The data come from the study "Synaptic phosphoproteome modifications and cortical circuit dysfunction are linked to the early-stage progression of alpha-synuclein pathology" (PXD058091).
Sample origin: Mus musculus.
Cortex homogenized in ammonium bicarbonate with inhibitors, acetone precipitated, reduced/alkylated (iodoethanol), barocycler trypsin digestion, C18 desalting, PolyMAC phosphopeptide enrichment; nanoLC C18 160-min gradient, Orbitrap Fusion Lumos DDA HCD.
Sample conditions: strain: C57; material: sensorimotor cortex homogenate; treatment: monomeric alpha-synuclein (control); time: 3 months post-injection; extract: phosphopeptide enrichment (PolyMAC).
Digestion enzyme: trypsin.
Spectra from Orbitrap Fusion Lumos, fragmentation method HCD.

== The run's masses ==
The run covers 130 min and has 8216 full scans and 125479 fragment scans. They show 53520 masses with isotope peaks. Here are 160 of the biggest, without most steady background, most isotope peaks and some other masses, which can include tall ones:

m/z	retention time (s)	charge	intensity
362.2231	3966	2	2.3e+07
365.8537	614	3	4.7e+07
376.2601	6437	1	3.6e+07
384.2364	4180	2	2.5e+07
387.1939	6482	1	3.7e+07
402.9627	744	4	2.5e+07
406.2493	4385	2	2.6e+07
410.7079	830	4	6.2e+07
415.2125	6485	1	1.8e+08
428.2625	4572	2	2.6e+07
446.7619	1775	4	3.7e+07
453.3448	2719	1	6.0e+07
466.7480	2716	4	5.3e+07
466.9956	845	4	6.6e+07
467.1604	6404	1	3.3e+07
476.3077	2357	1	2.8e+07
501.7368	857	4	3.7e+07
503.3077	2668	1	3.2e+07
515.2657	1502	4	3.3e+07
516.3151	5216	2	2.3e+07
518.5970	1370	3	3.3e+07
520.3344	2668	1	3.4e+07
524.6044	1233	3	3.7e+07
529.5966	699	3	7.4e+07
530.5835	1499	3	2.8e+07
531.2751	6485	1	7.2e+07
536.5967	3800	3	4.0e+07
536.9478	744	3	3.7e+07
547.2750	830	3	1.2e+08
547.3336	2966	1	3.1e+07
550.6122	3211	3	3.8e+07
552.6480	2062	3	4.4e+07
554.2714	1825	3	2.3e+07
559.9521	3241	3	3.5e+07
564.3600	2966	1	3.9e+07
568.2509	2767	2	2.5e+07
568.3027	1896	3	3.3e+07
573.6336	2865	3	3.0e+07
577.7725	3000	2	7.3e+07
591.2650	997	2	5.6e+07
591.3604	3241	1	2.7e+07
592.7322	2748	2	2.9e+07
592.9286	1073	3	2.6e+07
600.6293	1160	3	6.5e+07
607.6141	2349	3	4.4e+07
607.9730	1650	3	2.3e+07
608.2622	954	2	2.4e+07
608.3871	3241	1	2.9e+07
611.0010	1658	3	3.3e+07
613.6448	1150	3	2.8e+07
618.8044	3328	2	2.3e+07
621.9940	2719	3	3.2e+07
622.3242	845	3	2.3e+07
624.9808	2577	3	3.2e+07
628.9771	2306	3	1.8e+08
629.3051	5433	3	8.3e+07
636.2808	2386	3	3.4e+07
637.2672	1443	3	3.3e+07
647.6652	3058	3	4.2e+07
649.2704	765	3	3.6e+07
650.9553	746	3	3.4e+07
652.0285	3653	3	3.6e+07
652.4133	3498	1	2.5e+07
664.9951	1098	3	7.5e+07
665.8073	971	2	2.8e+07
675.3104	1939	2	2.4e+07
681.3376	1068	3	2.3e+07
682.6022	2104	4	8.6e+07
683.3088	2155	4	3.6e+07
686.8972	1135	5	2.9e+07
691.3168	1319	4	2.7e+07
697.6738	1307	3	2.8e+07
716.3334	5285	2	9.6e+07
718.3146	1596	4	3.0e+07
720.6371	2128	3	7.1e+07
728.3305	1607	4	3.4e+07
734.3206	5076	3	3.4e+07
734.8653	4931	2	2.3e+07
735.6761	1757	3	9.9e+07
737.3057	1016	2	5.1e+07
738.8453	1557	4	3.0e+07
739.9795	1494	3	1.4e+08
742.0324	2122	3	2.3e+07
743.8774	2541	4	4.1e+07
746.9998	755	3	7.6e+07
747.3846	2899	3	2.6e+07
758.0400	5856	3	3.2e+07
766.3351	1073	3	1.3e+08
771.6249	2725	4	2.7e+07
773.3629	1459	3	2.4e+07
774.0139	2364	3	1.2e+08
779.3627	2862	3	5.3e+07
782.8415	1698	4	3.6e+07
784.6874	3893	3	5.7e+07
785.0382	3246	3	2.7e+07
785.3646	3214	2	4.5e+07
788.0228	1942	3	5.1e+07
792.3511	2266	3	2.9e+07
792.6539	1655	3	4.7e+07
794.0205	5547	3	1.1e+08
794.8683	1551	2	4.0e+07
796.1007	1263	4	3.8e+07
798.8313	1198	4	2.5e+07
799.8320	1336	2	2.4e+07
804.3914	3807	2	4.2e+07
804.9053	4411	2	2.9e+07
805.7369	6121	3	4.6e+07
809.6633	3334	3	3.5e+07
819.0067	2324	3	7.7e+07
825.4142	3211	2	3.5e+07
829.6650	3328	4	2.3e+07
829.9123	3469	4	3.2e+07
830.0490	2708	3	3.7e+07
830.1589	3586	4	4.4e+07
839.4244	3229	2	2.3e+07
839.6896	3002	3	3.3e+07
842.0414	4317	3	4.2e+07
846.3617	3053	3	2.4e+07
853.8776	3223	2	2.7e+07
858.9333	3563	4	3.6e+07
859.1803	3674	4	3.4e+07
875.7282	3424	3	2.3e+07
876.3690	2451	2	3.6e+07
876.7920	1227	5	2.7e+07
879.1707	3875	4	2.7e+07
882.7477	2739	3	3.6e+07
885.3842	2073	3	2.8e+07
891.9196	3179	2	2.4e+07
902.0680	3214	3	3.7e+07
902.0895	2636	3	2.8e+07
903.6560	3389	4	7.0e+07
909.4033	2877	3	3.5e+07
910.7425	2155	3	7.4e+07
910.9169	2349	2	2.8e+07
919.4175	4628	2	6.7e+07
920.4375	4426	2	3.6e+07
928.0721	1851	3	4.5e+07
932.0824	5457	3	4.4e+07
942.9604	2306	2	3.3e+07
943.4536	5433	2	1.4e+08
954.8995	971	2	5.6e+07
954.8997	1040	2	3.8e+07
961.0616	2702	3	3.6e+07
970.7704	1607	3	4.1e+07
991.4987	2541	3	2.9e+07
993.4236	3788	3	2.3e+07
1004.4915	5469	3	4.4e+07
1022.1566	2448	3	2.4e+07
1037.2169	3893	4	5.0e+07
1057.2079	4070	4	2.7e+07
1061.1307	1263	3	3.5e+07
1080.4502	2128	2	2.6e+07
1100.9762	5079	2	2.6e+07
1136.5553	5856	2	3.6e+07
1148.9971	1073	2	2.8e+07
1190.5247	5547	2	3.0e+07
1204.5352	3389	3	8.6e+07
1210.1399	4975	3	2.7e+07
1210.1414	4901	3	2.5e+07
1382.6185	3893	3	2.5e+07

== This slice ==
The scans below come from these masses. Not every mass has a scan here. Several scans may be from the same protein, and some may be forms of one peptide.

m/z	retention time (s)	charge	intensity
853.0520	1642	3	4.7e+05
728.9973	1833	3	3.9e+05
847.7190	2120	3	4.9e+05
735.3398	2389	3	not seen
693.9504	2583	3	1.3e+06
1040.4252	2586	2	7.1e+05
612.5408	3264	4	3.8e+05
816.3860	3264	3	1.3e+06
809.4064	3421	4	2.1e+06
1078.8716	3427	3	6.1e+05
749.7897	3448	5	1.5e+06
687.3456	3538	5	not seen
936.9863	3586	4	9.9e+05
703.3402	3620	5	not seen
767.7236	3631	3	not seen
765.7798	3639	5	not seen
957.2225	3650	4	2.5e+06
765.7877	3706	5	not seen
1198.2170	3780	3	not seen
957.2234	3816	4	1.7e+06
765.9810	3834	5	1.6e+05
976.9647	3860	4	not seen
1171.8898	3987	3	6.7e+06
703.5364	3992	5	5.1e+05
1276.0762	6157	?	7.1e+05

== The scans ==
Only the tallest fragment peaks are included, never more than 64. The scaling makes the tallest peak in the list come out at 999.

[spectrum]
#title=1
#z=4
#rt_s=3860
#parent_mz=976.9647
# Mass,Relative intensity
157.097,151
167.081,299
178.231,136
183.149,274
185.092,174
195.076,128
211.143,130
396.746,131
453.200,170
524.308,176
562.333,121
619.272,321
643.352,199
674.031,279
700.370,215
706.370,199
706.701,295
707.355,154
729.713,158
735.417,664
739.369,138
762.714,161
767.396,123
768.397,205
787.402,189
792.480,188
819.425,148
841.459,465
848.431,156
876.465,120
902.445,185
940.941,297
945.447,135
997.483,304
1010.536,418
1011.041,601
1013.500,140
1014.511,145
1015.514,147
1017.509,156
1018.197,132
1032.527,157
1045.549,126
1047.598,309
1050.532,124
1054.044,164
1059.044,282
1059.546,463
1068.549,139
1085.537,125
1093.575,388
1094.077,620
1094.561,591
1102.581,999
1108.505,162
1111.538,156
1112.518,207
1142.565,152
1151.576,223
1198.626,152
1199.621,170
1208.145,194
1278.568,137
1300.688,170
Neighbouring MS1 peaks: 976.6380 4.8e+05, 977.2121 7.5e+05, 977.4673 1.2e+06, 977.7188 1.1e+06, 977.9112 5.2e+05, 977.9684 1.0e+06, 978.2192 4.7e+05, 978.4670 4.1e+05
Peak identities: none made
Best match: no confident match

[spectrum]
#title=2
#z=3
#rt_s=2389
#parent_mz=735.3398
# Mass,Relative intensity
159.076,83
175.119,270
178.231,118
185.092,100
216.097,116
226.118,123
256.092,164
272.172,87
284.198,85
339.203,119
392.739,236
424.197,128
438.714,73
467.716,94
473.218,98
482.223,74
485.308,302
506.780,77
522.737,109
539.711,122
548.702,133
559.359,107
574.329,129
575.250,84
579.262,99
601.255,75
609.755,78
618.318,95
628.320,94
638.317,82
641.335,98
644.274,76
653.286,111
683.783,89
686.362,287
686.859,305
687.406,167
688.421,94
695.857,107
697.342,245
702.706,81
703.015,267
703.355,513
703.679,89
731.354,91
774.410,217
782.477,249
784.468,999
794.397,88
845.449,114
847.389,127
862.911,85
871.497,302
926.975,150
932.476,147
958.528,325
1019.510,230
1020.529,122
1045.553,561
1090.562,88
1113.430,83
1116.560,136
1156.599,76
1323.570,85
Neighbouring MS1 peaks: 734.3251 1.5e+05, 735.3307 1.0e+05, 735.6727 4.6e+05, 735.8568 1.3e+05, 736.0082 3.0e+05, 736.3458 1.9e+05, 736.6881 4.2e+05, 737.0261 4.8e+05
Peak identities:
ion	m/z
y1	175.12
y5	574.33
y7	774.41
y8	845.45
y9	932.48
y10	1019.51
y13-17^2	638.32
b3-17	256.09
Best match: QGSATS[+79.9663]AASATTASSAAEGTLQR - 35%; else QGSAT[+79.9663]SAASATTASSAAEGTLQR - 20%; else QGSATSAAS[+79.9663]ATTASSAAEGTLQR - 15%
The peaks do not settle the modification site.
Source protein: Dual specificity protein phosphatase 15 (Dusp15, Q8R4V2), if the peptide is right

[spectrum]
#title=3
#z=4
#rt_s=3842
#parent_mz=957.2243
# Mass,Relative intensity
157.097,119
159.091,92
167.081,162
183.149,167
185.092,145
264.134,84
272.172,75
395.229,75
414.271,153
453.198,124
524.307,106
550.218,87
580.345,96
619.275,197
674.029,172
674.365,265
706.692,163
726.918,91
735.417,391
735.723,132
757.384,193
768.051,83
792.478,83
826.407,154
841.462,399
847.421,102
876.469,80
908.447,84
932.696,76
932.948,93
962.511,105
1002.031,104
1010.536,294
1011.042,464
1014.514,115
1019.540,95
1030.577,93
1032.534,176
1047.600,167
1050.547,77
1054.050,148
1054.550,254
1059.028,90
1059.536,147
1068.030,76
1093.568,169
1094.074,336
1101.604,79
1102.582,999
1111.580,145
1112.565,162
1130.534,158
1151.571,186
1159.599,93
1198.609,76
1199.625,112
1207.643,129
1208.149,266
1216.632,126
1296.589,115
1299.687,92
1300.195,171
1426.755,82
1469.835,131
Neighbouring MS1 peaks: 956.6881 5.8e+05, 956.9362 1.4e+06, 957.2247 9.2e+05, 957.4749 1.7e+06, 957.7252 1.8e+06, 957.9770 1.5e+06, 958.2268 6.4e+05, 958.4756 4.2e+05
Peak identities:
ion	m/z
y2	272.17
y7	792.48
y10	1047.60
y10^2	524.31
y14	1469.84
y14^2	735.42
y16^2	841.46
y20^2	1059.54
y20^3	706.69
y22^2	1151.57
y22^3	768.05
b4	414.27
y10-17	1030.58
y17-17^2	876.47
y20-98^2	1010.54
y21-98^2	1054.05
y22-98^2	1102.58
y24-98^2	1207.64
y26-98^2	1299.69
b6-98	580.35
b10-98	1032.53
b12-98	1216.63
b12-18	1296.59
b14-98	1426.76
internal-PS-28	157.10
internal-PS-18	167.08
internal-PS	185.09
internal-PSPL	395.23
internal-PPEE	453.20
y20-98^2 13C	1011.04
y21-98^2 13C	1054.55
y24-98^2 13C	1208.15
y26-98^2 13C	1300.20
Best match: IAKTPS[+79.9663]PPEEPSPLPSPT[+79.9663]ASPN[+0.9840]HTLAPASPAPVRPR - 90%
Source protein: Amphiphysin (Amph, Q7TQF7)

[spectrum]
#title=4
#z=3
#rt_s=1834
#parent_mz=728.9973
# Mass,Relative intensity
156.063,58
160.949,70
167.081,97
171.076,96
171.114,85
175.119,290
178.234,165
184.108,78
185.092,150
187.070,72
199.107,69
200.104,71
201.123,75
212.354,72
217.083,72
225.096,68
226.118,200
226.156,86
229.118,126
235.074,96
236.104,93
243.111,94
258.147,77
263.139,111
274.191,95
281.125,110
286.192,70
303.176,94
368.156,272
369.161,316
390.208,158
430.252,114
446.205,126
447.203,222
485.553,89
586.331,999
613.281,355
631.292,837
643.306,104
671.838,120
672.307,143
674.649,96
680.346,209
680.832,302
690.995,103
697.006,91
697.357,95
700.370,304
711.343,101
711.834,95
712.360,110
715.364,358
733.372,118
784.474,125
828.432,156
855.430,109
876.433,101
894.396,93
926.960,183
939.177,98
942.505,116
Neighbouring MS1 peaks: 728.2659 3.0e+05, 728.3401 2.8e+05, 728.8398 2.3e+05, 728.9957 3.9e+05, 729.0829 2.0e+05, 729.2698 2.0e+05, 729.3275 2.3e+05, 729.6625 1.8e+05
Peak identities:
ion	m/z
y1	175.12
y2	303.18
y3	390.21
y5	586.33
y6	700.37
y7	828.43
b2	235.07
y16-98^2	926.96
b2-64	171.08
Best match: SM[+15.9949]ESLRQDS[+79.9663]LNQNPVSQR - 50%; else SM[+15.9949]ES[+79.9663]LRQDSLNQNPVSQR - 40%
The peaks do not settle the modification site.
Source protein: Glutamate receptor ionotropic, NMDA 2A (Grin2a, P35436)

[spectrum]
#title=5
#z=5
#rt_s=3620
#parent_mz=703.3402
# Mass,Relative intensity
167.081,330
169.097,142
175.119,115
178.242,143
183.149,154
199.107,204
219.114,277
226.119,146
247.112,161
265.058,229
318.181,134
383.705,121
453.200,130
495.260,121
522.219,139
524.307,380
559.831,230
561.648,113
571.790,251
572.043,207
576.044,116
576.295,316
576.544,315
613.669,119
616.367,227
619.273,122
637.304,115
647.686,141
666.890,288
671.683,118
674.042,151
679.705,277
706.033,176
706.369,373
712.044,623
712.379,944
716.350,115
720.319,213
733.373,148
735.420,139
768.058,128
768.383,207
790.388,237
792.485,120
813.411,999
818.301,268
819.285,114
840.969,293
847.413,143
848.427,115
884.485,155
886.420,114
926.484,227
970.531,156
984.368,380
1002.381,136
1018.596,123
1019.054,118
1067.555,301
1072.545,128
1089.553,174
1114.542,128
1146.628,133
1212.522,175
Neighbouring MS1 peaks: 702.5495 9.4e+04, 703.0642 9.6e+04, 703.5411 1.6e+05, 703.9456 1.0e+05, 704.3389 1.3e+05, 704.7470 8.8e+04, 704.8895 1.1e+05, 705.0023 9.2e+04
Compared with scan 3, the neutral mass is about 313.20 Da lighter. Shared peaks include scan 3's y7, y10^2 and y14^2.
Peak identities:
ion	m/z
y1	175.12
y7	792.49
y10^2	524.31
y11^2	559.83
y12^2	616.37
y13^2	666.89
y14^2	735.42
y16^2	840.97
y17^2	884.49
y18^3	613.67
y19^2	970.53
y20^2	1019.05
y20^3	679.71
b2	199.11
b7	818.30
b9	1002.38
b11	1212.52
b7-98	720.32
b9-18	984.37
b11-98	1114.54
internal-PPEE	453.20
Best match: TPS[+79.9663]PPEEPSPLPS[+79.9663]PTASPNHTLAPASPAPVRPR - 75%; else TPS[+79.9663]PPEEPS[+79.9663]PLPSPTASPNHTLAPASPAPVRPR - 10%; else TPSPPEEPS[+79.9663]PLPS[+79.9663]PTASPNHTLAPASPAPVRPR - 5%; else T[+79.9663]PSPPEEPSPLPS[+79.9663]PTASPNHTLAPASPAPVRPR - 5%
The peaks do not settle the modification site.
Source protein: Amphiphysin (Amph, Q7TQF7)

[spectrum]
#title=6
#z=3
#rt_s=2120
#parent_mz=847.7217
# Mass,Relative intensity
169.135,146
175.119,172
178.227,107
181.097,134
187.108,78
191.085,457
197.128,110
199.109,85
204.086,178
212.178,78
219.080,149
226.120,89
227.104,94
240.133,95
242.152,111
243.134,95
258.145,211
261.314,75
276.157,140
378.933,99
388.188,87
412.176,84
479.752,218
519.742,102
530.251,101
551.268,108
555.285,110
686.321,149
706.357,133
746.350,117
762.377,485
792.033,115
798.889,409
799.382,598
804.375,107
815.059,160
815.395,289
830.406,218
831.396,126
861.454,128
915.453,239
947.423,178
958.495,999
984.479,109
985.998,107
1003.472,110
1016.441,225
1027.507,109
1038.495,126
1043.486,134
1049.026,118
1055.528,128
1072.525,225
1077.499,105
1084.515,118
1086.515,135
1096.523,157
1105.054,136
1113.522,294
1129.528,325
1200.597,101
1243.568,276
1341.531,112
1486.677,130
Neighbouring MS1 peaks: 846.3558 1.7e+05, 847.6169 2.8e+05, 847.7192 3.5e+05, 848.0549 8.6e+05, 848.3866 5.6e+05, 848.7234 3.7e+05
Peak identities:
ion	m/z
y2	276.16
y6	762.38
y7	861.45
y8	958.50
y8^2	479.75
y9	1072.53
y10	1200.60
b2	219.08
b8	947.42
b11	1341.53
y2-18	258.15
y4-17	530.25
y9-17	1055.53
b6-18	686.32
b9-98	1016.44
b10-98	1129.53
b11-98	1243.57
b19-98^2	1084.52
a2	191.09
precursor-98^3	815.06
internal-PV-28	169.14
internal-VS	187.11
internal-PV	197.13
precursor-98^3 13C	815.40
Best match: SMESLRQDS[+79.9663]LNQNPVSQRDEK - 95%
Source protein: Glutamate receptor ionotropic, NMDA 2A (Grin2a, P35436)

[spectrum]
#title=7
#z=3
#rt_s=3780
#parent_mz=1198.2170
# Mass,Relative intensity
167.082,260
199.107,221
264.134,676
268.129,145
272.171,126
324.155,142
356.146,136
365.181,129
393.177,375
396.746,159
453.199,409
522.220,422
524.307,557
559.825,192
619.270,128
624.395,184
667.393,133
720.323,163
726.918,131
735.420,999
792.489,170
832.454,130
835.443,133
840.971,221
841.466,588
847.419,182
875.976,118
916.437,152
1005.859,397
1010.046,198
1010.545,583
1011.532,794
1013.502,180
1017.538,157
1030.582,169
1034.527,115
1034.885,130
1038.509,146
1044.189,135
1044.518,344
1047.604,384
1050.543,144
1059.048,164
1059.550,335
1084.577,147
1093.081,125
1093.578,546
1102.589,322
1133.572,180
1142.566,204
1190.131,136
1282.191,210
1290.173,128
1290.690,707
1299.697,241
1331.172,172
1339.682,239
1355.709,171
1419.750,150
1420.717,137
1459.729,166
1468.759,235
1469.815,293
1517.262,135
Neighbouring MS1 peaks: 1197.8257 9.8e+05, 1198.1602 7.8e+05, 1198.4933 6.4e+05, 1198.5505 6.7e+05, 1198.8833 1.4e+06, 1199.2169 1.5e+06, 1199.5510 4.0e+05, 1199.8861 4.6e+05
Peak identities:
ion	m/z
y2	272.17
y5	624.40
y7	792.49
y7^2	396.75
y10	1047.60
y10^2	524.31
y11^2	559.83
y14^2	735.42
y16^2	840.97
y20^2	1059.05
b2	199.11
y10-17	1030.58
y16-17^2	832.45
y20-98^2	1010.05
b3-98	268.13
b4-98	365.18
b7-98	720.32
internal-PPE	324.16
internal-PEE	356.15
internal-PPEE	453.20
y20^2 13C	1059.55
Best match: TPS[+79.9663]PPEEPSPLPS[+79.9663]PTAS[+79.9663]PNHTLAPASPAPVRPR - 40%; else TPS[+79.9663]PPEEPS[+79.9663]PLPSPTAS[+79.9663]PNHTLAPASPAPVRPR - 25%; else TPS[+79.9663]PPEEPSPLPS[+79.9663]PT[+79.9663]ASPNHTLAPASPAPVRPR - 10%
The peaks do not settle the modification site.
Source protein: Amphiphysin (Amph, Q7TQF7), if the peptide is right

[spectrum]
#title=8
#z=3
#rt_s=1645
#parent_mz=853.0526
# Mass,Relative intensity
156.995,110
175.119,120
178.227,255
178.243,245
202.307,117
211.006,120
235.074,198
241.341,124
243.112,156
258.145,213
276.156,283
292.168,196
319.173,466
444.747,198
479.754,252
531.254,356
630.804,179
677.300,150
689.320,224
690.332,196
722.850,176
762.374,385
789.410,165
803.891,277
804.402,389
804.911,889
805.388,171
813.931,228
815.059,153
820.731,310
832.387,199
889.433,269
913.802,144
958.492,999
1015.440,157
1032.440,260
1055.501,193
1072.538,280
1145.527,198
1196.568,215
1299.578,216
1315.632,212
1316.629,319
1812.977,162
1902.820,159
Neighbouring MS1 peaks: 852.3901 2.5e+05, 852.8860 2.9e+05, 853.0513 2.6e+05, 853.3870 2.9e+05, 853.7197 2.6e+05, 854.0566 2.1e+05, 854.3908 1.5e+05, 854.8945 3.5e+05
Compared with scan 6, this peptide measures about 15.99 Da heavier. Shared peaks include that scan's y2, y6, y8, y8^2 and y9. Shifted by that mass: that scan's b2 to 235.07.
Peak identities:
ion	m/z
y2	276.16
y6	762.37
y8	958.49
y8^2	479.75
y9	1072.54
b2	235.07
y2-18	258.15
y9-17	1055.50
b9-98	1032.44
b10-98	1145.53
Best match: SM[+15.9949]ES[+79.9663]LRQDSLNQNPVSQRDEK - 55%; else SM[+15.9949]ESLRQDS[+79.9663]LNQNPVSQRDEK - 25%; else S[+79.9663]M[+15.9949]ESLRQDSLNQNPVSQRDEK - 10%
The peaks do not settle the modification site.
Source protein: Glutamate receptor ionotropic, NMDA 2A (Grin2a, P35436)

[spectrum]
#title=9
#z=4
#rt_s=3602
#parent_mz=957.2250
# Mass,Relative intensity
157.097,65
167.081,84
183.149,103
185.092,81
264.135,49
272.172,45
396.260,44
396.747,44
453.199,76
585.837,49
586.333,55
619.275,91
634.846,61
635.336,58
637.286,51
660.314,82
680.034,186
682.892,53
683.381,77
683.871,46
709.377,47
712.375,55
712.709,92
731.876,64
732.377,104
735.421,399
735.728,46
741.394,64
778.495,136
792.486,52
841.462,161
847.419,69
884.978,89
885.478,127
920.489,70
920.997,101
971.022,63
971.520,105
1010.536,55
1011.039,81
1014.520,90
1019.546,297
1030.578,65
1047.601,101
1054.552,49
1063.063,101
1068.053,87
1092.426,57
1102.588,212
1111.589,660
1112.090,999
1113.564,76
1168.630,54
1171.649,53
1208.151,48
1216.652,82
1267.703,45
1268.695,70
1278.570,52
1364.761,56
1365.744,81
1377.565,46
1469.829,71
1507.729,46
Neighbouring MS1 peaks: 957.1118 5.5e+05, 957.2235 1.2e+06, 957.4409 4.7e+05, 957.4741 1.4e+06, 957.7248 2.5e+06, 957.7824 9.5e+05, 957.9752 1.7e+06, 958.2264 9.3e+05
Same precursor as scan 3, but 4 min earlier. A modification may sit on another residue here, which would move the fragments between the two sites. Shared peaks include scan 3's y2, y7, y10, y14, y14^2 and y16^2.
Peak identities:
ion	m/z
y2	272.17
y7	792.49
y7^2	396.75
y10	1047.60
y14	1469.83
y14^2	735.42
y16^2	841.46
y17^2	884.98
y18^2	920.49
y10-17	1030.58
y20-98^2	1010.54
y22-98^2	1102.59
b4-98	396.26
b6-18	660.31
b14-17	1507.73
internal-PPEE	453.20
internal-PSPPEE	637.29
y17^2 13C	885.48
y18^2 13C	921.00
y20-98^2 13C	1011.04
Best match: IAKT[+79.9663]PSPPEEPSPLPSPT[+79.9663]ASPN[+0.9840]HTLAPASPAPVRPR - 90%
Source protein: Amphiphysin (Amph, Q7TQF7)

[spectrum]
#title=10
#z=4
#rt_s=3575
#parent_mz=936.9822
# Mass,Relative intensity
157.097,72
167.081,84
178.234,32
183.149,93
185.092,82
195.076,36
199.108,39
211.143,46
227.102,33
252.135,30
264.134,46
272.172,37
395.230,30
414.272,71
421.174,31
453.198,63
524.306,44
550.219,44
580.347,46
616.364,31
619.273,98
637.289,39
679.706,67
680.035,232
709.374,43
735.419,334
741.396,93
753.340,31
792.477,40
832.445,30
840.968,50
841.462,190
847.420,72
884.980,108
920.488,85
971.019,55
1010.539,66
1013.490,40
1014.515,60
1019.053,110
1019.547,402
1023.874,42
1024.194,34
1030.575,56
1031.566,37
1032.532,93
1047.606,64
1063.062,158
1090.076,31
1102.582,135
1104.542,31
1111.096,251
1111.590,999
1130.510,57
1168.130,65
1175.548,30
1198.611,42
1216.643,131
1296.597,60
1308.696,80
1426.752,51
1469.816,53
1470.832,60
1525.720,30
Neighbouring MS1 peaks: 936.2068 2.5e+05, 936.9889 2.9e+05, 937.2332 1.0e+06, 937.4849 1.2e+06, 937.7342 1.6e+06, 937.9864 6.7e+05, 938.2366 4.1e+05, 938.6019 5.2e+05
Relative to scan 3, this peptide measures about 80.97 Da lighter. The peaks in common include scan 3's b4, y2, y7, y10, y10^2, y14 and y14^2. Moved by the same mass, divided by the ion's charge: scan 3's y20^2 to 1019.05, y20^3 to 679.71, y22^2 to 1111.10.
Peak identities:
ion	m/z
y2	272.17
y7	792.48
y10	1047.61
y10^2	524.31
y12^2	616.36
y14	1469.82
y14^2	735.42
y16^2	840.97
y20^2	1019.05
y20^3	679.71
y22^2	1111.10
b4	414.27
b10	1130.51
y10-17	1030.58
y16-17^2	832.45
y20-17^2	1010.54
y22-17^2	1102.58
b6-98	580.35
b10-98	1032.53
b12-18	1296.60
b14-98	1426.75
internal-PSPL	395.23
internal-PPEE	453.20
Best match: IAKTPS[+79.9663]PPEEPSPLPSPTASPNHTLAPASPAPVRPR - 85%
Source protein: Amphiphysin (Amph, Q7TQF7)

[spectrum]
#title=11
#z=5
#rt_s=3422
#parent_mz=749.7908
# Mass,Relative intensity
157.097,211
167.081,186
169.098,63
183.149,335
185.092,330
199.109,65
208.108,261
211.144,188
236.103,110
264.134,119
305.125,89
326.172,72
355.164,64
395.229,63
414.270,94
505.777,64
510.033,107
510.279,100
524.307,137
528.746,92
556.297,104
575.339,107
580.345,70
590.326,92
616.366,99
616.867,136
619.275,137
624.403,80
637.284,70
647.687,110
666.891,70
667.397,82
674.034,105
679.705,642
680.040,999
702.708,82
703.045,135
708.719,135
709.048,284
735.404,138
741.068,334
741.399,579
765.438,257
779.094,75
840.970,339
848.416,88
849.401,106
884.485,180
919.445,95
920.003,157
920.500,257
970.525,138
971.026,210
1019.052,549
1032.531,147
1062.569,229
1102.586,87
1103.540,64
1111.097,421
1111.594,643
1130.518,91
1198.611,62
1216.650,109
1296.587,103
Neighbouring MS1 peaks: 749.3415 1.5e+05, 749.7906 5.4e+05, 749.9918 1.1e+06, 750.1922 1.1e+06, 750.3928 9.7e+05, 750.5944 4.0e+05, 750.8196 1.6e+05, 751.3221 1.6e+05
The same neutral mass as scan 10, in a different charge state, but 3 min earlier. Recurring here: that scan's b4, b10, y10^2, y12^2, y16^2, y20^2, y20^3 and y22^2.
Peak identities:
ion	m/z
y10^2	524.31
y12^2	616.37
y13^2	666.89
y16^2	840.97
y17^2	884.49
y18^2	920.00
y19^2	970.53
y20^2	1019.05
y20^3	679.71
y21^2	1062.57
y21^3	708.72
y22^2	1111.10
y22^3	741.07
b4	414.27
b10	1130.52
y22-17^2	1102.59
b6-98	580.35
b10-98	1032.53
b12-18	1296.59
internal-PSPL	395.23
internal-PPEEPS	637.28
y12^2 13C	616.87
y13^2 13C	667.40
y20^3 13C	680.04
y21^3 13C	709.05
y22^3 13C	741.40
y18^2 13C	920.50
y19^2 13C	971.03
y22^2 13C	1111.59
Best match: IAKTPS[+79.9663]PPEEPSPLPSPTASPNHTLAPASPAPVRPR - 85%
Source protein: Amphiphysin (Amph, Q7TQF7)

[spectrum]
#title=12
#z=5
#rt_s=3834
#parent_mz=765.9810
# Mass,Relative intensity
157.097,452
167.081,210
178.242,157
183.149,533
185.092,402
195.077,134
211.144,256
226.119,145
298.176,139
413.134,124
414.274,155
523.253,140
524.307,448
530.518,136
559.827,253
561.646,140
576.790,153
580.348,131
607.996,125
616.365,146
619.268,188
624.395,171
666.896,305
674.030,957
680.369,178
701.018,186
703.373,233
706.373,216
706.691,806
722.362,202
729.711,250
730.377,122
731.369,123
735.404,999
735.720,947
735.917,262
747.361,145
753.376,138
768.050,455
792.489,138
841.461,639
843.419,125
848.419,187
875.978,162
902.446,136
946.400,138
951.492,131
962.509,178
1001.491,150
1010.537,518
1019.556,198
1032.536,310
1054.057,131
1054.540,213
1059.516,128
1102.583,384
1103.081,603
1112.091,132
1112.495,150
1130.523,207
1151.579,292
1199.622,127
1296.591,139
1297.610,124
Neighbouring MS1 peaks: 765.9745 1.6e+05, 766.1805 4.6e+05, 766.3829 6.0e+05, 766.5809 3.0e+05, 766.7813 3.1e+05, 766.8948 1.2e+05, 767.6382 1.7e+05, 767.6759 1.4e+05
Same neutral mass as scan 3, in a different charge state and at about the same time. A modification may sit on another residue here, which would move the fragments between the two sites. The peaks in common include that scan's b4, y7, y10^2 and y16^2.
Peak identities:
ion	m/z
y5	624.40
y7	792.49
y10^2	524.31
y11^2	559.83
y12^2	616.37
y13^2	666.90
y16^2	841.46
y20^2	1019.56
b4	414.27
b9	1001.49
b10	1130.52
y17-18^2	875.98
y19-17^2	962.51
y20-18^2	1010.54
y21-18^2	1054.06
y21-17^2	1054.54
y22-18^2	1102.58
y22-17^2	1103.08
b6-98	580.35
b10-98	1032.54
b10-18	1112.50
b12-98	1296.59
internal-LPS	298.18
Best match: IAKTPS[+79.9663]PPEEPS[+79.9663]PLPSPTASPN[+0.9840]HTLAPASPAPVRPR - 85%
Source protein: Amphiphysin (Amph, Q7TQF7)

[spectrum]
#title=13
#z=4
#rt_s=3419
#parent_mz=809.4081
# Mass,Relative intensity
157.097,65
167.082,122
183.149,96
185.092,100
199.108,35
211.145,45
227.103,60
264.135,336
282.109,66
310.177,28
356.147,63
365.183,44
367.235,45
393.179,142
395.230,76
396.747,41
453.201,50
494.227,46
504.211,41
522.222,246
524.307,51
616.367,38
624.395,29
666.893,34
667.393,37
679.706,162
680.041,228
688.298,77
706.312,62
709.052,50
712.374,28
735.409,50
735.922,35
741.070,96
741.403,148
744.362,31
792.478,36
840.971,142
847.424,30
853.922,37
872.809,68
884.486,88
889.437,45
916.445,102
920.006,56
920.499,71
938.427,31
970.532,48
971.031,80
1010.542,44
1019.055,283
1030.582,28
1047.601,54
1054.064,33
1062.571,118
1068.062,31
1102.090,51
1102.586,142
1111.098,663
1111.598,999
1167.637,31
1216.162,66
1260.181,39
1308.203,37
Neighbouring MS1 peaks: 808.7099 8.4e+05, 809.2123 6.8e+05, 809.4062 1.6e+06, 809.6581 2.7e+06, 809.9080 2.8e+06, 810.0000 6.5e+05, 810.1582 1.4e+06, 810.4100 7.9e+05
Compared with scan 10, this peptide measures about 510.30 Da lighter. Shared peaks include scan 10's y7, y10, y10^2, y12^2, y16^2, y20^2, y20^3 and y22^2.
Peak identities:
ion	m/z
y5	624.40
y7	792.48
y7^2	396.75
y10	1047.60
y10^2	524.31
y12^2	616.37
y13^2	666.89
y16^2	840.97
y17^2	884.49
y18^2	920.01
y19^2	970.53
y20^2	1019.06
y20^3	679.71
y21^2	1062.57
y22^2	1111.10
y22^3	741.07
y23^2	1167.64
y24^2	1216.16
y26^2	1308.20
y10-17	1030.58
y20-17^2	1010.54
y21-17^2	1054.06
y22-18^2	1102.09
y22-17^2	1102.59
b2-98	167.08
b3-98	264.14
b4-98	393.18
b5-98	522.22
b7-98	706.31
b9-98	916.45
internal-PS-28	157.10
internal-PL-28	183.15
internal-PS	185.09
internal-PT	199.11
internal-PL	211.15
internal-PE	227.10
internal-PEE	356.15
internal-PSPL	395.23
internal-PPEE	453.20
y13^2 13C	667.39
y20^3 13C	680.04
y22^3 13C	741.40
y19^2 13C	971.03
y22^2 13C	1111.60
Best match: S[+79.9663]PPEEPSPLPSPTASPNHTLAPASPAPVRPR - 95%; else SPPEEPS[+79.9663]PLPSPTASPNHTLAPASPAPVRPR - 5%
The peaks do not settle the modification site.
Source protein: Amphiphysin (Amph, Q7TQF7)

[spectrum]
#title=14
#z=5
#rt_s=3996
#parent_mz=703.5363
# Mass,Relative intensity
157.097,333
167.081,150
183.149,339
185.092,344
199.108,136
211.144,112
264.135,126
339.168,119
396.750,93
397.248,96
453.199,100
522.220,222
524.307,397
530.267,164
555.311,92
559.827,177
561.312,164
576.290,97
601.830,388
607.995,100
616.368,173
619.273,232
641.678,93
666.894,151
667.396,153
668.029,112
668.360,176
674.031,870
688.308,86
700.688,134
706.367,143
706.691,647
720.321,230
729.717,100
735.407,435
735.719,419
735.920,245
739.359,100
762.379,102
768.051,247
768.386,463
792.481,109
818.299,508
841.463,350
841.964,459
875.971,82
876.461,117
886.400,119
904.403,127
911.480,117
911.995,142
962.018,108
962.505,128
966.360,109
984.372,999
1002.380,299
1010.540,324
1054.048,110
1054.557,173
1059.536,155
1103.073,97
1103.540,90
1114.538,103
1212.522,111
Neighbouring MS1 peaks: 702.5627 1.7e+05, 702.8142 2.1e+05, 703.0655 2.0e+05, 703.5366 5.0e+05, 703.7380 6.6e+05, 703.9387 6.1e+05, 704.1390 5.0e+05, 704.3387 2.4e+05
Relative to scan 3, this peptide measures about 312.22 Da lighter. Shared peaks include scan 3's y7, y10^2, y16^2, y20^2, y20^3 and y22^3.
Peak identities:
ion	m/z
y7	792.48
y7^2	396.75
y10^2	524.31
y11^2	559.83
y12^2	616.37
y13^2	666.89
y16^2	841.46
y16^3	561.31
y20^2	1059.54
y20^3	706.69
y22^3	768.05
b2	199.11
b7	818.30
b9	1002.38
b11	1212.52
y17-98^2	875.97
y19-98^2	962.02
y20-98^2	1010.54
y21-98^2	1054.05
b7-98	720.32
b9-98	904.40
b9-18	984.37
b11-98	1114.54
internal-PS-28	157.10
internal-PS-18	167.08
internal-PL-28	183.15
internal-PS	185.09
internal-PL	211.14
internal-PPEE	453.20
y13^2 13C	667.40
y22^3 13C	768.39
y16^2 13C	841.96
y21-98^2 13C	1054.56
Best match: TPS[+79.9663]PPEEPSPLPSPTAS[+79.9663]PN[+0.9840]HTLAPASPAPVRPR - 90%
Source protein: Amphiphysin (Amph, Q7TQF7)

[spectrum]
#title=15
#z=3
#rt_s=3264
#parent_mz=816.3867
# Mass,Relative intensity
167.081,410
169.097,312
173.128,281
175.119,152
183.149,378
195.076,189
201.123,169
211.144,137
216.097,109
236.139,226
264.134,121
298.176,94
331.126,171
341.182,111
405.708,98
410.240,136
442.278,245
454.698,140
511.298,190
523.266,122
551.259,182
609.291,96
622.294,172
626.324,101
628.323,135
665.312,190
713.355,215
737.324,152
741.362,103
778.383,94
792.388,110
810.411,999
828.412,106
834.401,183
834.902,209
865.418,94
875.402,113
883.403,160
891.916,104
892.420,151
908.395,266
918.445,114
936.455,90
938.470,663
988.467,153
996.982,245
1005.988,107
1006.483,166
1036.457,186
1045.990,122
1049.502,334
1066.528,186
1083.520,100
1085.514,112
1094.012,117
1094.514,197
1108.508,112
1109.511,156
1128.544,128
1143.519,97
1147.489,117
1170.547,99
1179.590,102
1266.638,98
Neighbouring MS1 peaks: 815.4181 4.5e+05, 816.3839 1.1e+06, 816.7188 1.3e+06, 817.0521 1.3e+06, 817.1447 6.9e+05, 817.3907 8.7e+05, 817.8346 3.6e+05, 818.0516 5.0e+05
Peak identities:
ion	m/z
y1	175.12
y4	442.28
y8	908.40
y8^2	454.70
y10	1036.46
b5	551.26
b6	622.29
b7	737.32
b8	865.42
b9	936.46
b10	1083.52
b11	1170.55
y5-98	511.30
y6-98	626.32
y7-98	713.36
y8-98	810.41
y8-98^2	405.71
y10-98	938.47
y11-98	1066.53
y11-17	1147.49
y13-98	1266.64
b9-18	918.45
a5	523.27
internal-AP	169.10
internal-SI-28	173.13
internal-PL-28	183.15
internal-SI	201.12
internal-PL	211.14
Best match: LGDQHADKAFSIQGAPSDS[+79.9663]GPLR - 98%
Source protein: Amphiphysin (Amph, Q7TQF7)

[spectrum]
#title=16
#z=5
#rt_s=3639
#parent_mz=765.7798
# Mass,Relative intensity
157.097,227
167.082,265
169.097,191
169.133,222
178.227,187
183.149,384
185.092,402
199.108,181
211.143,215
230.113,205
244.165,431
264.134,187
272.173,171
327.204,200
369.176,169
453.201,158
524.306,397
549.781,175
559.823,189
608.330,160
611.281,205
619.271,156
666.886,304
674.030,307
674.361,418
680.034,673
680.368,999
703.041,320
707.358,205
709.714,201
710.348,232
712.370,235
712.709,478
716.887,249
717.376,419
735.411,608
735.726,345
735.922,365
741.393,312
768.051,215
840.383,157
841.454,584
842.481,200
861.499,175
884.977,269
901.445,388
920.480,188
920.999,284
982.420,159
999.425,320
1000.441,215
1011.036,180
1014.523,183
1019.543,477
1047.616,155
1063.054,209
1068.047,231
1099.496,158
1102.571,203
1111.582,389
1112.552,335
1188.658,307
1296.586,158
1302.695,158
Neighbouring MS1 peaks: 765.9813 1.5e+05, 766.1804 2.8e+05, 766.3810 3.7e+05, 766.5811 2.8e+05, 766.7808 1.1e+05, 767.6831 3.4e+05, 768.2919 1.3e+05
Peak identities:
ion	m/z
y2	272.17
y10	1047.62
y10^2	524.31
y11^2	559.82
y13^2	666.89
y14^2	735.41
y8-18	861.50
y22-17^2	1102.57
b12-98	1296.59
Best match: IAKT[+79.9663]PS[+79.9663]PPEEPSPLPSPTASPNHTLAPASPAPVRPR - 15%; else IAKTPS[+79.9663]PPEEPSPLPSPTAS[+79.9663]PNHTLAPASPAPVRPR - 10%; else IAKTPS[+79.9663]PPEEPS[+79.9663]PLPSPTASPNHTLAPASPAPVRPR - 10%; else IAKTPS[+79.9663]PPEEPSPLPS[+79.9663]PTASPNHTLAPASPAPVRPR - 5%
The peaks do not settle the modification site.
Source protein: Amphiphysin (Amph, Q7TQF7), if the peptide is right

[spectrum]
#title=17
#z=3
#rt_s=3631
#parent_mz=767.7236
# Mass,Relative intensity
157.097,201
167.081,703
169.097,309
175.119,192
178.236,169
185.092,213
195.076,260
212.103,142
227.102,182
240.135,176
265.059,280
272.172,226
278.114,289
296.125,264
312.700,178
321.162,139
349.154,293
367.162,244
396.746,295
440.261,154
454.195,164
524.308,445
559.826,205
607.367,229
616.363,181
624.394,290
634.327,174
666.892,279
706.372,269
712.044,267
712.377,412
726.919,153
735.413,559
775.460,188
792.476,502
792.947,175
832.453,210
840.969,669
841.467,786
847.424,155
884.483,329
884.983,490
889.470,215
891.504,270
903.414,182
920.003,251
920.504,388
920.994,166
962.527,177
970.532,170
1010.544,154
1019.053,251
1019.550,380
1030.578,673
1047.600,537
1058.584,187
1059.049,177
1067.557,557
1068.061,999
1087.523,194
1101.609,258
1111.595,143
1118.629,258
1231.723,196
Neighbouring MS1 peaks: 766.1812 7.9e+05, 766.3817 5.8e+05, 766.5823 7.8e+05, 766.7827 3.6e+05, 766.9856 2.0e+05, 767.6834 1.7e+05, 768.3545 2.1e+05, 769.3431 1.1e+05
Against scan 13, this peptide measures about 933.45 Da lighter. Shared peaks include that scan's y10^2, y12^2, y13^2, y16^2, y17^2, y18^2, y19^2 and y20^2.
Peak identities:
ion	m/z
y1	175.12
y2	272.17
y5	624.39
y5^2	312.70
y7	792.48
y7^2	396.75
y8^2	440.26
y10	1047.60
y10^2	524.31
y11	1118.63
y11^2	559.83
y12	1231.72
y12^2	616.36
y13^2	666.89
y14^2	735.41
y16^2	840.97
y17^2	884.48
y18^2	920.00
y19^2	970.53
y20^2	1019.05
b2	265.06
y5-17	607.37
y7-17	775.46
y10-17	1030.58
y11-17	1101.61
y16-17^2	832.45
y20-17^2	1010.54
b2-98	167.08
internal-SP-28	157.10
internal-AP	169.10
internal-SP	185.09
internal-PN	212.10
internal-APA	240.14
internal-PNHTLA	634.33
y16^2 13C	841.47
y17^2 13C	884.98
y18^2 13C	920.50
y20^2 13C	1019.55
Best match: PS[+79.9663]PTASPNHTLAPASPAPVRPR - 99%
Source protein: Amphiphysin (Amph, Q7TQF7)

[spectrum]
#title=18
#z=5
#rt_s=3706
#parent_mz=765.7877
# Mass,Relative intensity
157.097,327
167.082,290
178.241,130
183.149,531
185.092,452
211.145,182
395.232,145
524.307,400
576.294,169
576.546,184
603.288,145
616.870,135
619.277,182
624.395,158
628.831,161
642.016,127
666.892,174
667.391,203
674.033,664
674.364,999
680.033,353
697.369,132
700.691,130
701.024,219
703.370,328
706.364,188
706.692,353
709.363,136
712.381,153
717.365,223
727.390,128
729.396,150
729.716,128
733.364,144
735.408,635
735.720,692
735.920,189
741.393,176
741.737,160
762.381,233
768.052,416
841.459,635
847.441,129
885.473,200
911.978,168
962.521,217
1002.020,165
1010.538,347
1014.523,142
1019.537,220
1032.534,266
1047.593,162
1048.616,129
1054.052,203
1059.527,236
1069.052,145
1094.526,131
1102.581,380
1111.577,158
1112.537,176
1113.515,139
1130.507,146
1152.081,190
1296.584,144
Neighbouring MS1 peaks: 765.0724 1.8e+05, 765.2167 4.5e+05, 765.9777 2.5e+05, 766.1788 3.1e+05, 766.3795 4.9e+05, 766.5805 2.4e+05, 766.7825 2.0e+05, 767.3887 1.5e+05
Peak identities:
ion	m/z
y5	624.40
y10	1047.59
y10^2	524.31
y13^2	666.89
y14^2	735.41
y20^3	706.36
b10	1130.51
b10-98	1032.53
b12-18	1296.58
precursor-17^5	762.38
y13^2 13C	667.39
Best match: IAKTPS[+79.9663]PPEEPSPLPSPTAS[+79.9663]PNHTLAPASPAPVRPR - 15%; else IAKTPS[+79.9663]PPEEPSPLPS[+79.9663]PTASPNHTLAPASPAPVRPR - 10%; else IAKT[+79.9663]PSPPEEPSPLPSPTAS[+79.9663]PNHTLAPASPAPVRPR - 10%; else IAKTPS[+79.9663]PPEEPS[+79.9663]PLPSPTASPNHTLAPASPAPVRPR - 10%
The peaks do not settle the modification site.
Source protein: Amphiphysin (Amph, Q7TQF7), if the peptide is right

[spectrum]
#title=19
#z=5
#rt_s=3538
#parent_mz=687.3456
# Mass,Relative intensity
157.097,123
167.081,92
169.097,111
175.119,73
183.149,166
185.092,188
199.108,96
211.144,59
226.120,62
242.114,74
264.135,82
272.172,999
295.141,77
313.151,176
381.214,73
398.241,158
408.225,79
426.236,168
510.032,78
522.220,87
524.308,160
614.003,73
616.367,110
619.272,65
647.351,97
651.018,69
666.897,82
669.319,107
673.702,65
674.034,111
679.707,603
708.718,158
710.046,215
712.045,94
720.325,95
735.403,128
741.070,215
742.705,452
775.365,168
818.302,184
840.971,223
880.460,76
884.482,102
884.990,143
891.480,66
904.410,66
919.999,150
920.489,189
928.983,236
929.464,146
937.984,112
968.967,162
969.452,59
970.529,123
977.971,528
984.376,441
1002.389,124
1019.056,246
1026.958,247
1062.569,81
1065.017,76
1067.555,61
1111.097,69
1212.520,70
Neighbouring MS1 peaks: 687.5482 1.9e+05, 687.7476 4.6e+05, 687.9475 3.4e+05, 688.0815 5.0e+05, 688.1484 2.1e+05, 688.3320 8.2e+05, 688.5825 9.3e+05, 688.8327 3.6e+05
Against scan 14, this peptide measures about 80.95 Da lighter. Shared peaks include that scan's b2, b7, b9, b11, y10^2, y12^2 and y13^2. Moved by the same mass, divided by the ion's charge: that scan's y20^2 to 1019.06, y20^3 to 679.71, y22^3 to 741.07.
Peak identities:
ion	m/z
y1	175.12
y2	272.17
y10^2	524.31
y12^2	616.37
y13^2	666.90
y16^2	840.97
y17^2	884.48
y18^2	920.00
y19^2	970.53
y19^3	647.35
y20^2	1019.06
y20^3	679.71
y21^2	1062.57
y21^3	708.72
y22^2	1111.10
y22^3	741.07
b2	199.11
b7	818.30
b9	1002.39
b11	1212.52
b7-98	720.33
b9-98	904.41
b9-18	984.38
internal-PS-28	157.10
internal-PS-18	167.08
internal-AP	169.10
internal-PL-28	183.15
internal-PS	185.09
internal-PL	211.14
y17^2 13C	884.99
Best match: TPS[+79.9663]PPEEPSPLPSPTASPNHTLAPASPAPVRPR - 75%; else TPSPPEEPS[+79.9663]PLPSPTASPNHTLAPASPAPVRPR - 5%; else T[+79.9663]PSPPEEPSPLPSPTASPNHTLAPASPAPVRPR - 5%
The peaks do not settle the modification site.
Source protein: Amphiphysin (Amph, Q7TQF7)

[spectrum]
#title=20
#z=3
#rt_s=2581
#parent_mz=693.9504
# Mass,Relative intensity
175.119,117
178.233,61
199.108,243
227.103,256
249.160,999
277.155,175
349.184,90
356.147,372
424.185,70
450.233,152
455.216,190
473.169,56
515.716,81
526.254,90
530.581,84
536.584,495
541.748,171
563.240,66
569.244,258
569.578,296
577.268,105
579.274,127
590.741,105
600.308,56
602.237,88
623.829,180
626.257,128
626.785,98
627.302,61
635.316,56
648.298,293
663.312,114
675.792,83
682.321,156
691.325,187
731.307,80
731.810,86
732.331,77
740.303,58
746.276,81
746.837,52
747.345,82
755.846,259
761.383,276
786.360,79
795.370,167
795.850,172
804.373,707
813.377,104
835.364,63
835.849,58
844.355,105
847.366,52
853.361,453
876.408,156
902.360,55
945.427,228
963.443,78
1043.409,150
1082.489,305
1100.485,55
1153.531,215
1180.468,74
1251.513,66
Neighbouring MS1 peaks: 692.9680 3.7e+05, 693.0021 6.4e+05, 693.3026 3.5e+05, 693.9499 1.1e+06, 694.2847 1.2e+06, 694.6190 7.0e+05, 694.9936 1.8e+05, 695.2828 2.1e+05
Peak identities:
ion	m/z
y1	175.12
y3	349.18
y4	450.23
y5	579.27
y6	746.28
y15^2	902.36
b2	277.16
y6-98	648.30
y7-98	761.38
y8-98	876.41
y9-98	1043.41
y10-98	1180.47
y10-98^2	590.74
y11-98	1251.51
y11-98^2	626.26
y12-98^2	675.79
y13-98^2	740.30
y15-98^2	853.36
b10-18^2	602.24
a2	249.16
internal-PEE	356.15
internal-PEEV	455.22
internal-PEEVA	526.25
internal-PEEVAH	663.31
Best match: YLPEEVAHS[+79.9663]DIS[+79.9663]ETSSR - 99%
Source protein: Glutamate receptor ionotropic, NMDA 2A (Grin2a, P35436)

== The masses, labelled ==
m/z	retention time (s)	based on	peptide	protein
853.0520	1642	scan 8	SM[+15.9949]ES[+79.9663]LRQDSLNQNPVSQRDEK (site uncertain)	Grin2a
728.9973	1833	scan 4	SM[+15.9949]ESLRQDS[+79.9663]LNQNPVSQR (site uncertain)	Grin2a
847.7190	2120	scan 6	SMESLRQDS[+79.9663]LNQNPVSQRDEK	Grin2a
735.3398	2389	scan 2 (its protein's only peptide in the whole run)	QGSATS[+79.9663]AASATTASSAAEGTLQR (only a guess)	Dusp15, if the peptide is right (rests on one peptide)
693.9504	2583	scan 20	YLPEEVAHS[+79.9663]DIS[+79.9663]ETSSR	Grin2a
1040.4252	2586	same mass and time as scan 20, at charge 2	YLPEEVAHS[+79.9663]DIS[+79.9663]ETSSR	Grin2a
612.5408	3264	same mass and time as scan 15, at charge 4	LGDQHADKAFSIQGAPSDS[+79.9663]GPLR	Amph
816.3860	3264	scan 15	LGDQHADKAFSIQGAPSDS[+79.9663]GPLR	Amph
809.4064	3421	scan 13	S[+79.9663]PPEEPSPLPSPTASPNHTLAPASPAPVRPR (site uncertain)	Amph
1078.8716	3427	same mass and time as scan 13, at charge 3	S[+79.9663]PPEEPSPLPSPTASPNHTLAPASPAPVRPR (site uncertain)	Amph
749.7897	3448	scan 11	IAKTPS[+79.9663]PPEEPSPLPSPTASPNHTLAPASPAPVRPR	Amph
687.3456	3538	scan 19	TPS[+79.9663]PPEEPSPLPSPTASPNHTLAPASPAPVRPR (site uncertain)	Amph
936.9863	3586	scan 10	IAKTPS[+79.9663]PPEEPSPLPSPTASPNHTLAPASPAPVRPR	Amph
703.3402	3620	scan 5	TPS[+79.9663]PPEEPSPLPS[+79.9663]PTASPNHTLAPASPAPVRPR (site uncertain)	Amph
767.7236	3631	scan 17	PS[+79.9663]PTASPNHTLAPASPAPVRPR	Amph
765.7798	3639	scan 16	IAKT[+79.9663]PS[+79.9663]PPEEPSPLPSPTASPNHTLAPASPAPVRPR (only a guess)	Amph, if the peptide is right
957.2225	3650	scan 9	IAKT[+79.9663]PSPPEEPSPLPSPT[+79.9663]ASPN[+0.9840]HTLAPASPAPVRPR	Amph
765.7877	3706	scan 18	IAKTPS[+79.9663]PPEEPSPLPSPTAS[+79.9663]PNHTLAPASPAPVRPR (only a guess)	Amph, if the peptide is right
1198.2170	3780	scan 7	TPS[+79.9663]PPEEPSPLPS[+79.9663]PTAS[+79.9663]PNHTLAPASPAPVRPR (only a guess)	Amph, if the peptide is right
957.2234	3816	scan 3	IAKTPS[+79.9663]PPEEPSPLPSPT[+79.9663]ASPN[+0.9840]HTLAPASPAPVRPR	Amph
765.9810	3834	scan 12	IAKTPS[+79.9663]PPEEPS[+79.9663]PLPSPTASPN[+0.9840]HTLAPASPAPVRPR	Amph
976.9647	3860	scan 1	unknown	-
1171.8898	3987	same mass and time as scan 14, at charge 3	TPS[+79.9663]PPEEPSPLPSPTAS[+79.9663]PN[+0.9840]HTLAPASPAPVRPR	Amph
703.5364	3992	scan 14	TPS[+79.9663]PPEEPSPLPSPTAS[+79.9663]PN[+0.9840]HTLAPASPAPVRPR	Amph
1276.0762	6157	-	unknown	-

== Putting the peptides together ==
- Scans 3, 5, 9, 10, 11, 12, 13, 14, 15, 17 and 19: 5 peptides of Amphiphysin (Amph, Q7TQF7). These scans cover residues 234-292 of its 686 residues. Scans 7, 16 and 18 may belong here too.
- Scans 4, 6, 8 and 20: 3 peptides of Glutamate receptor ionotropic, NMDA 2A (Grin2a, P35436). These scans cover residues 1017-1037 and 1051-1067 of its 1464 residues.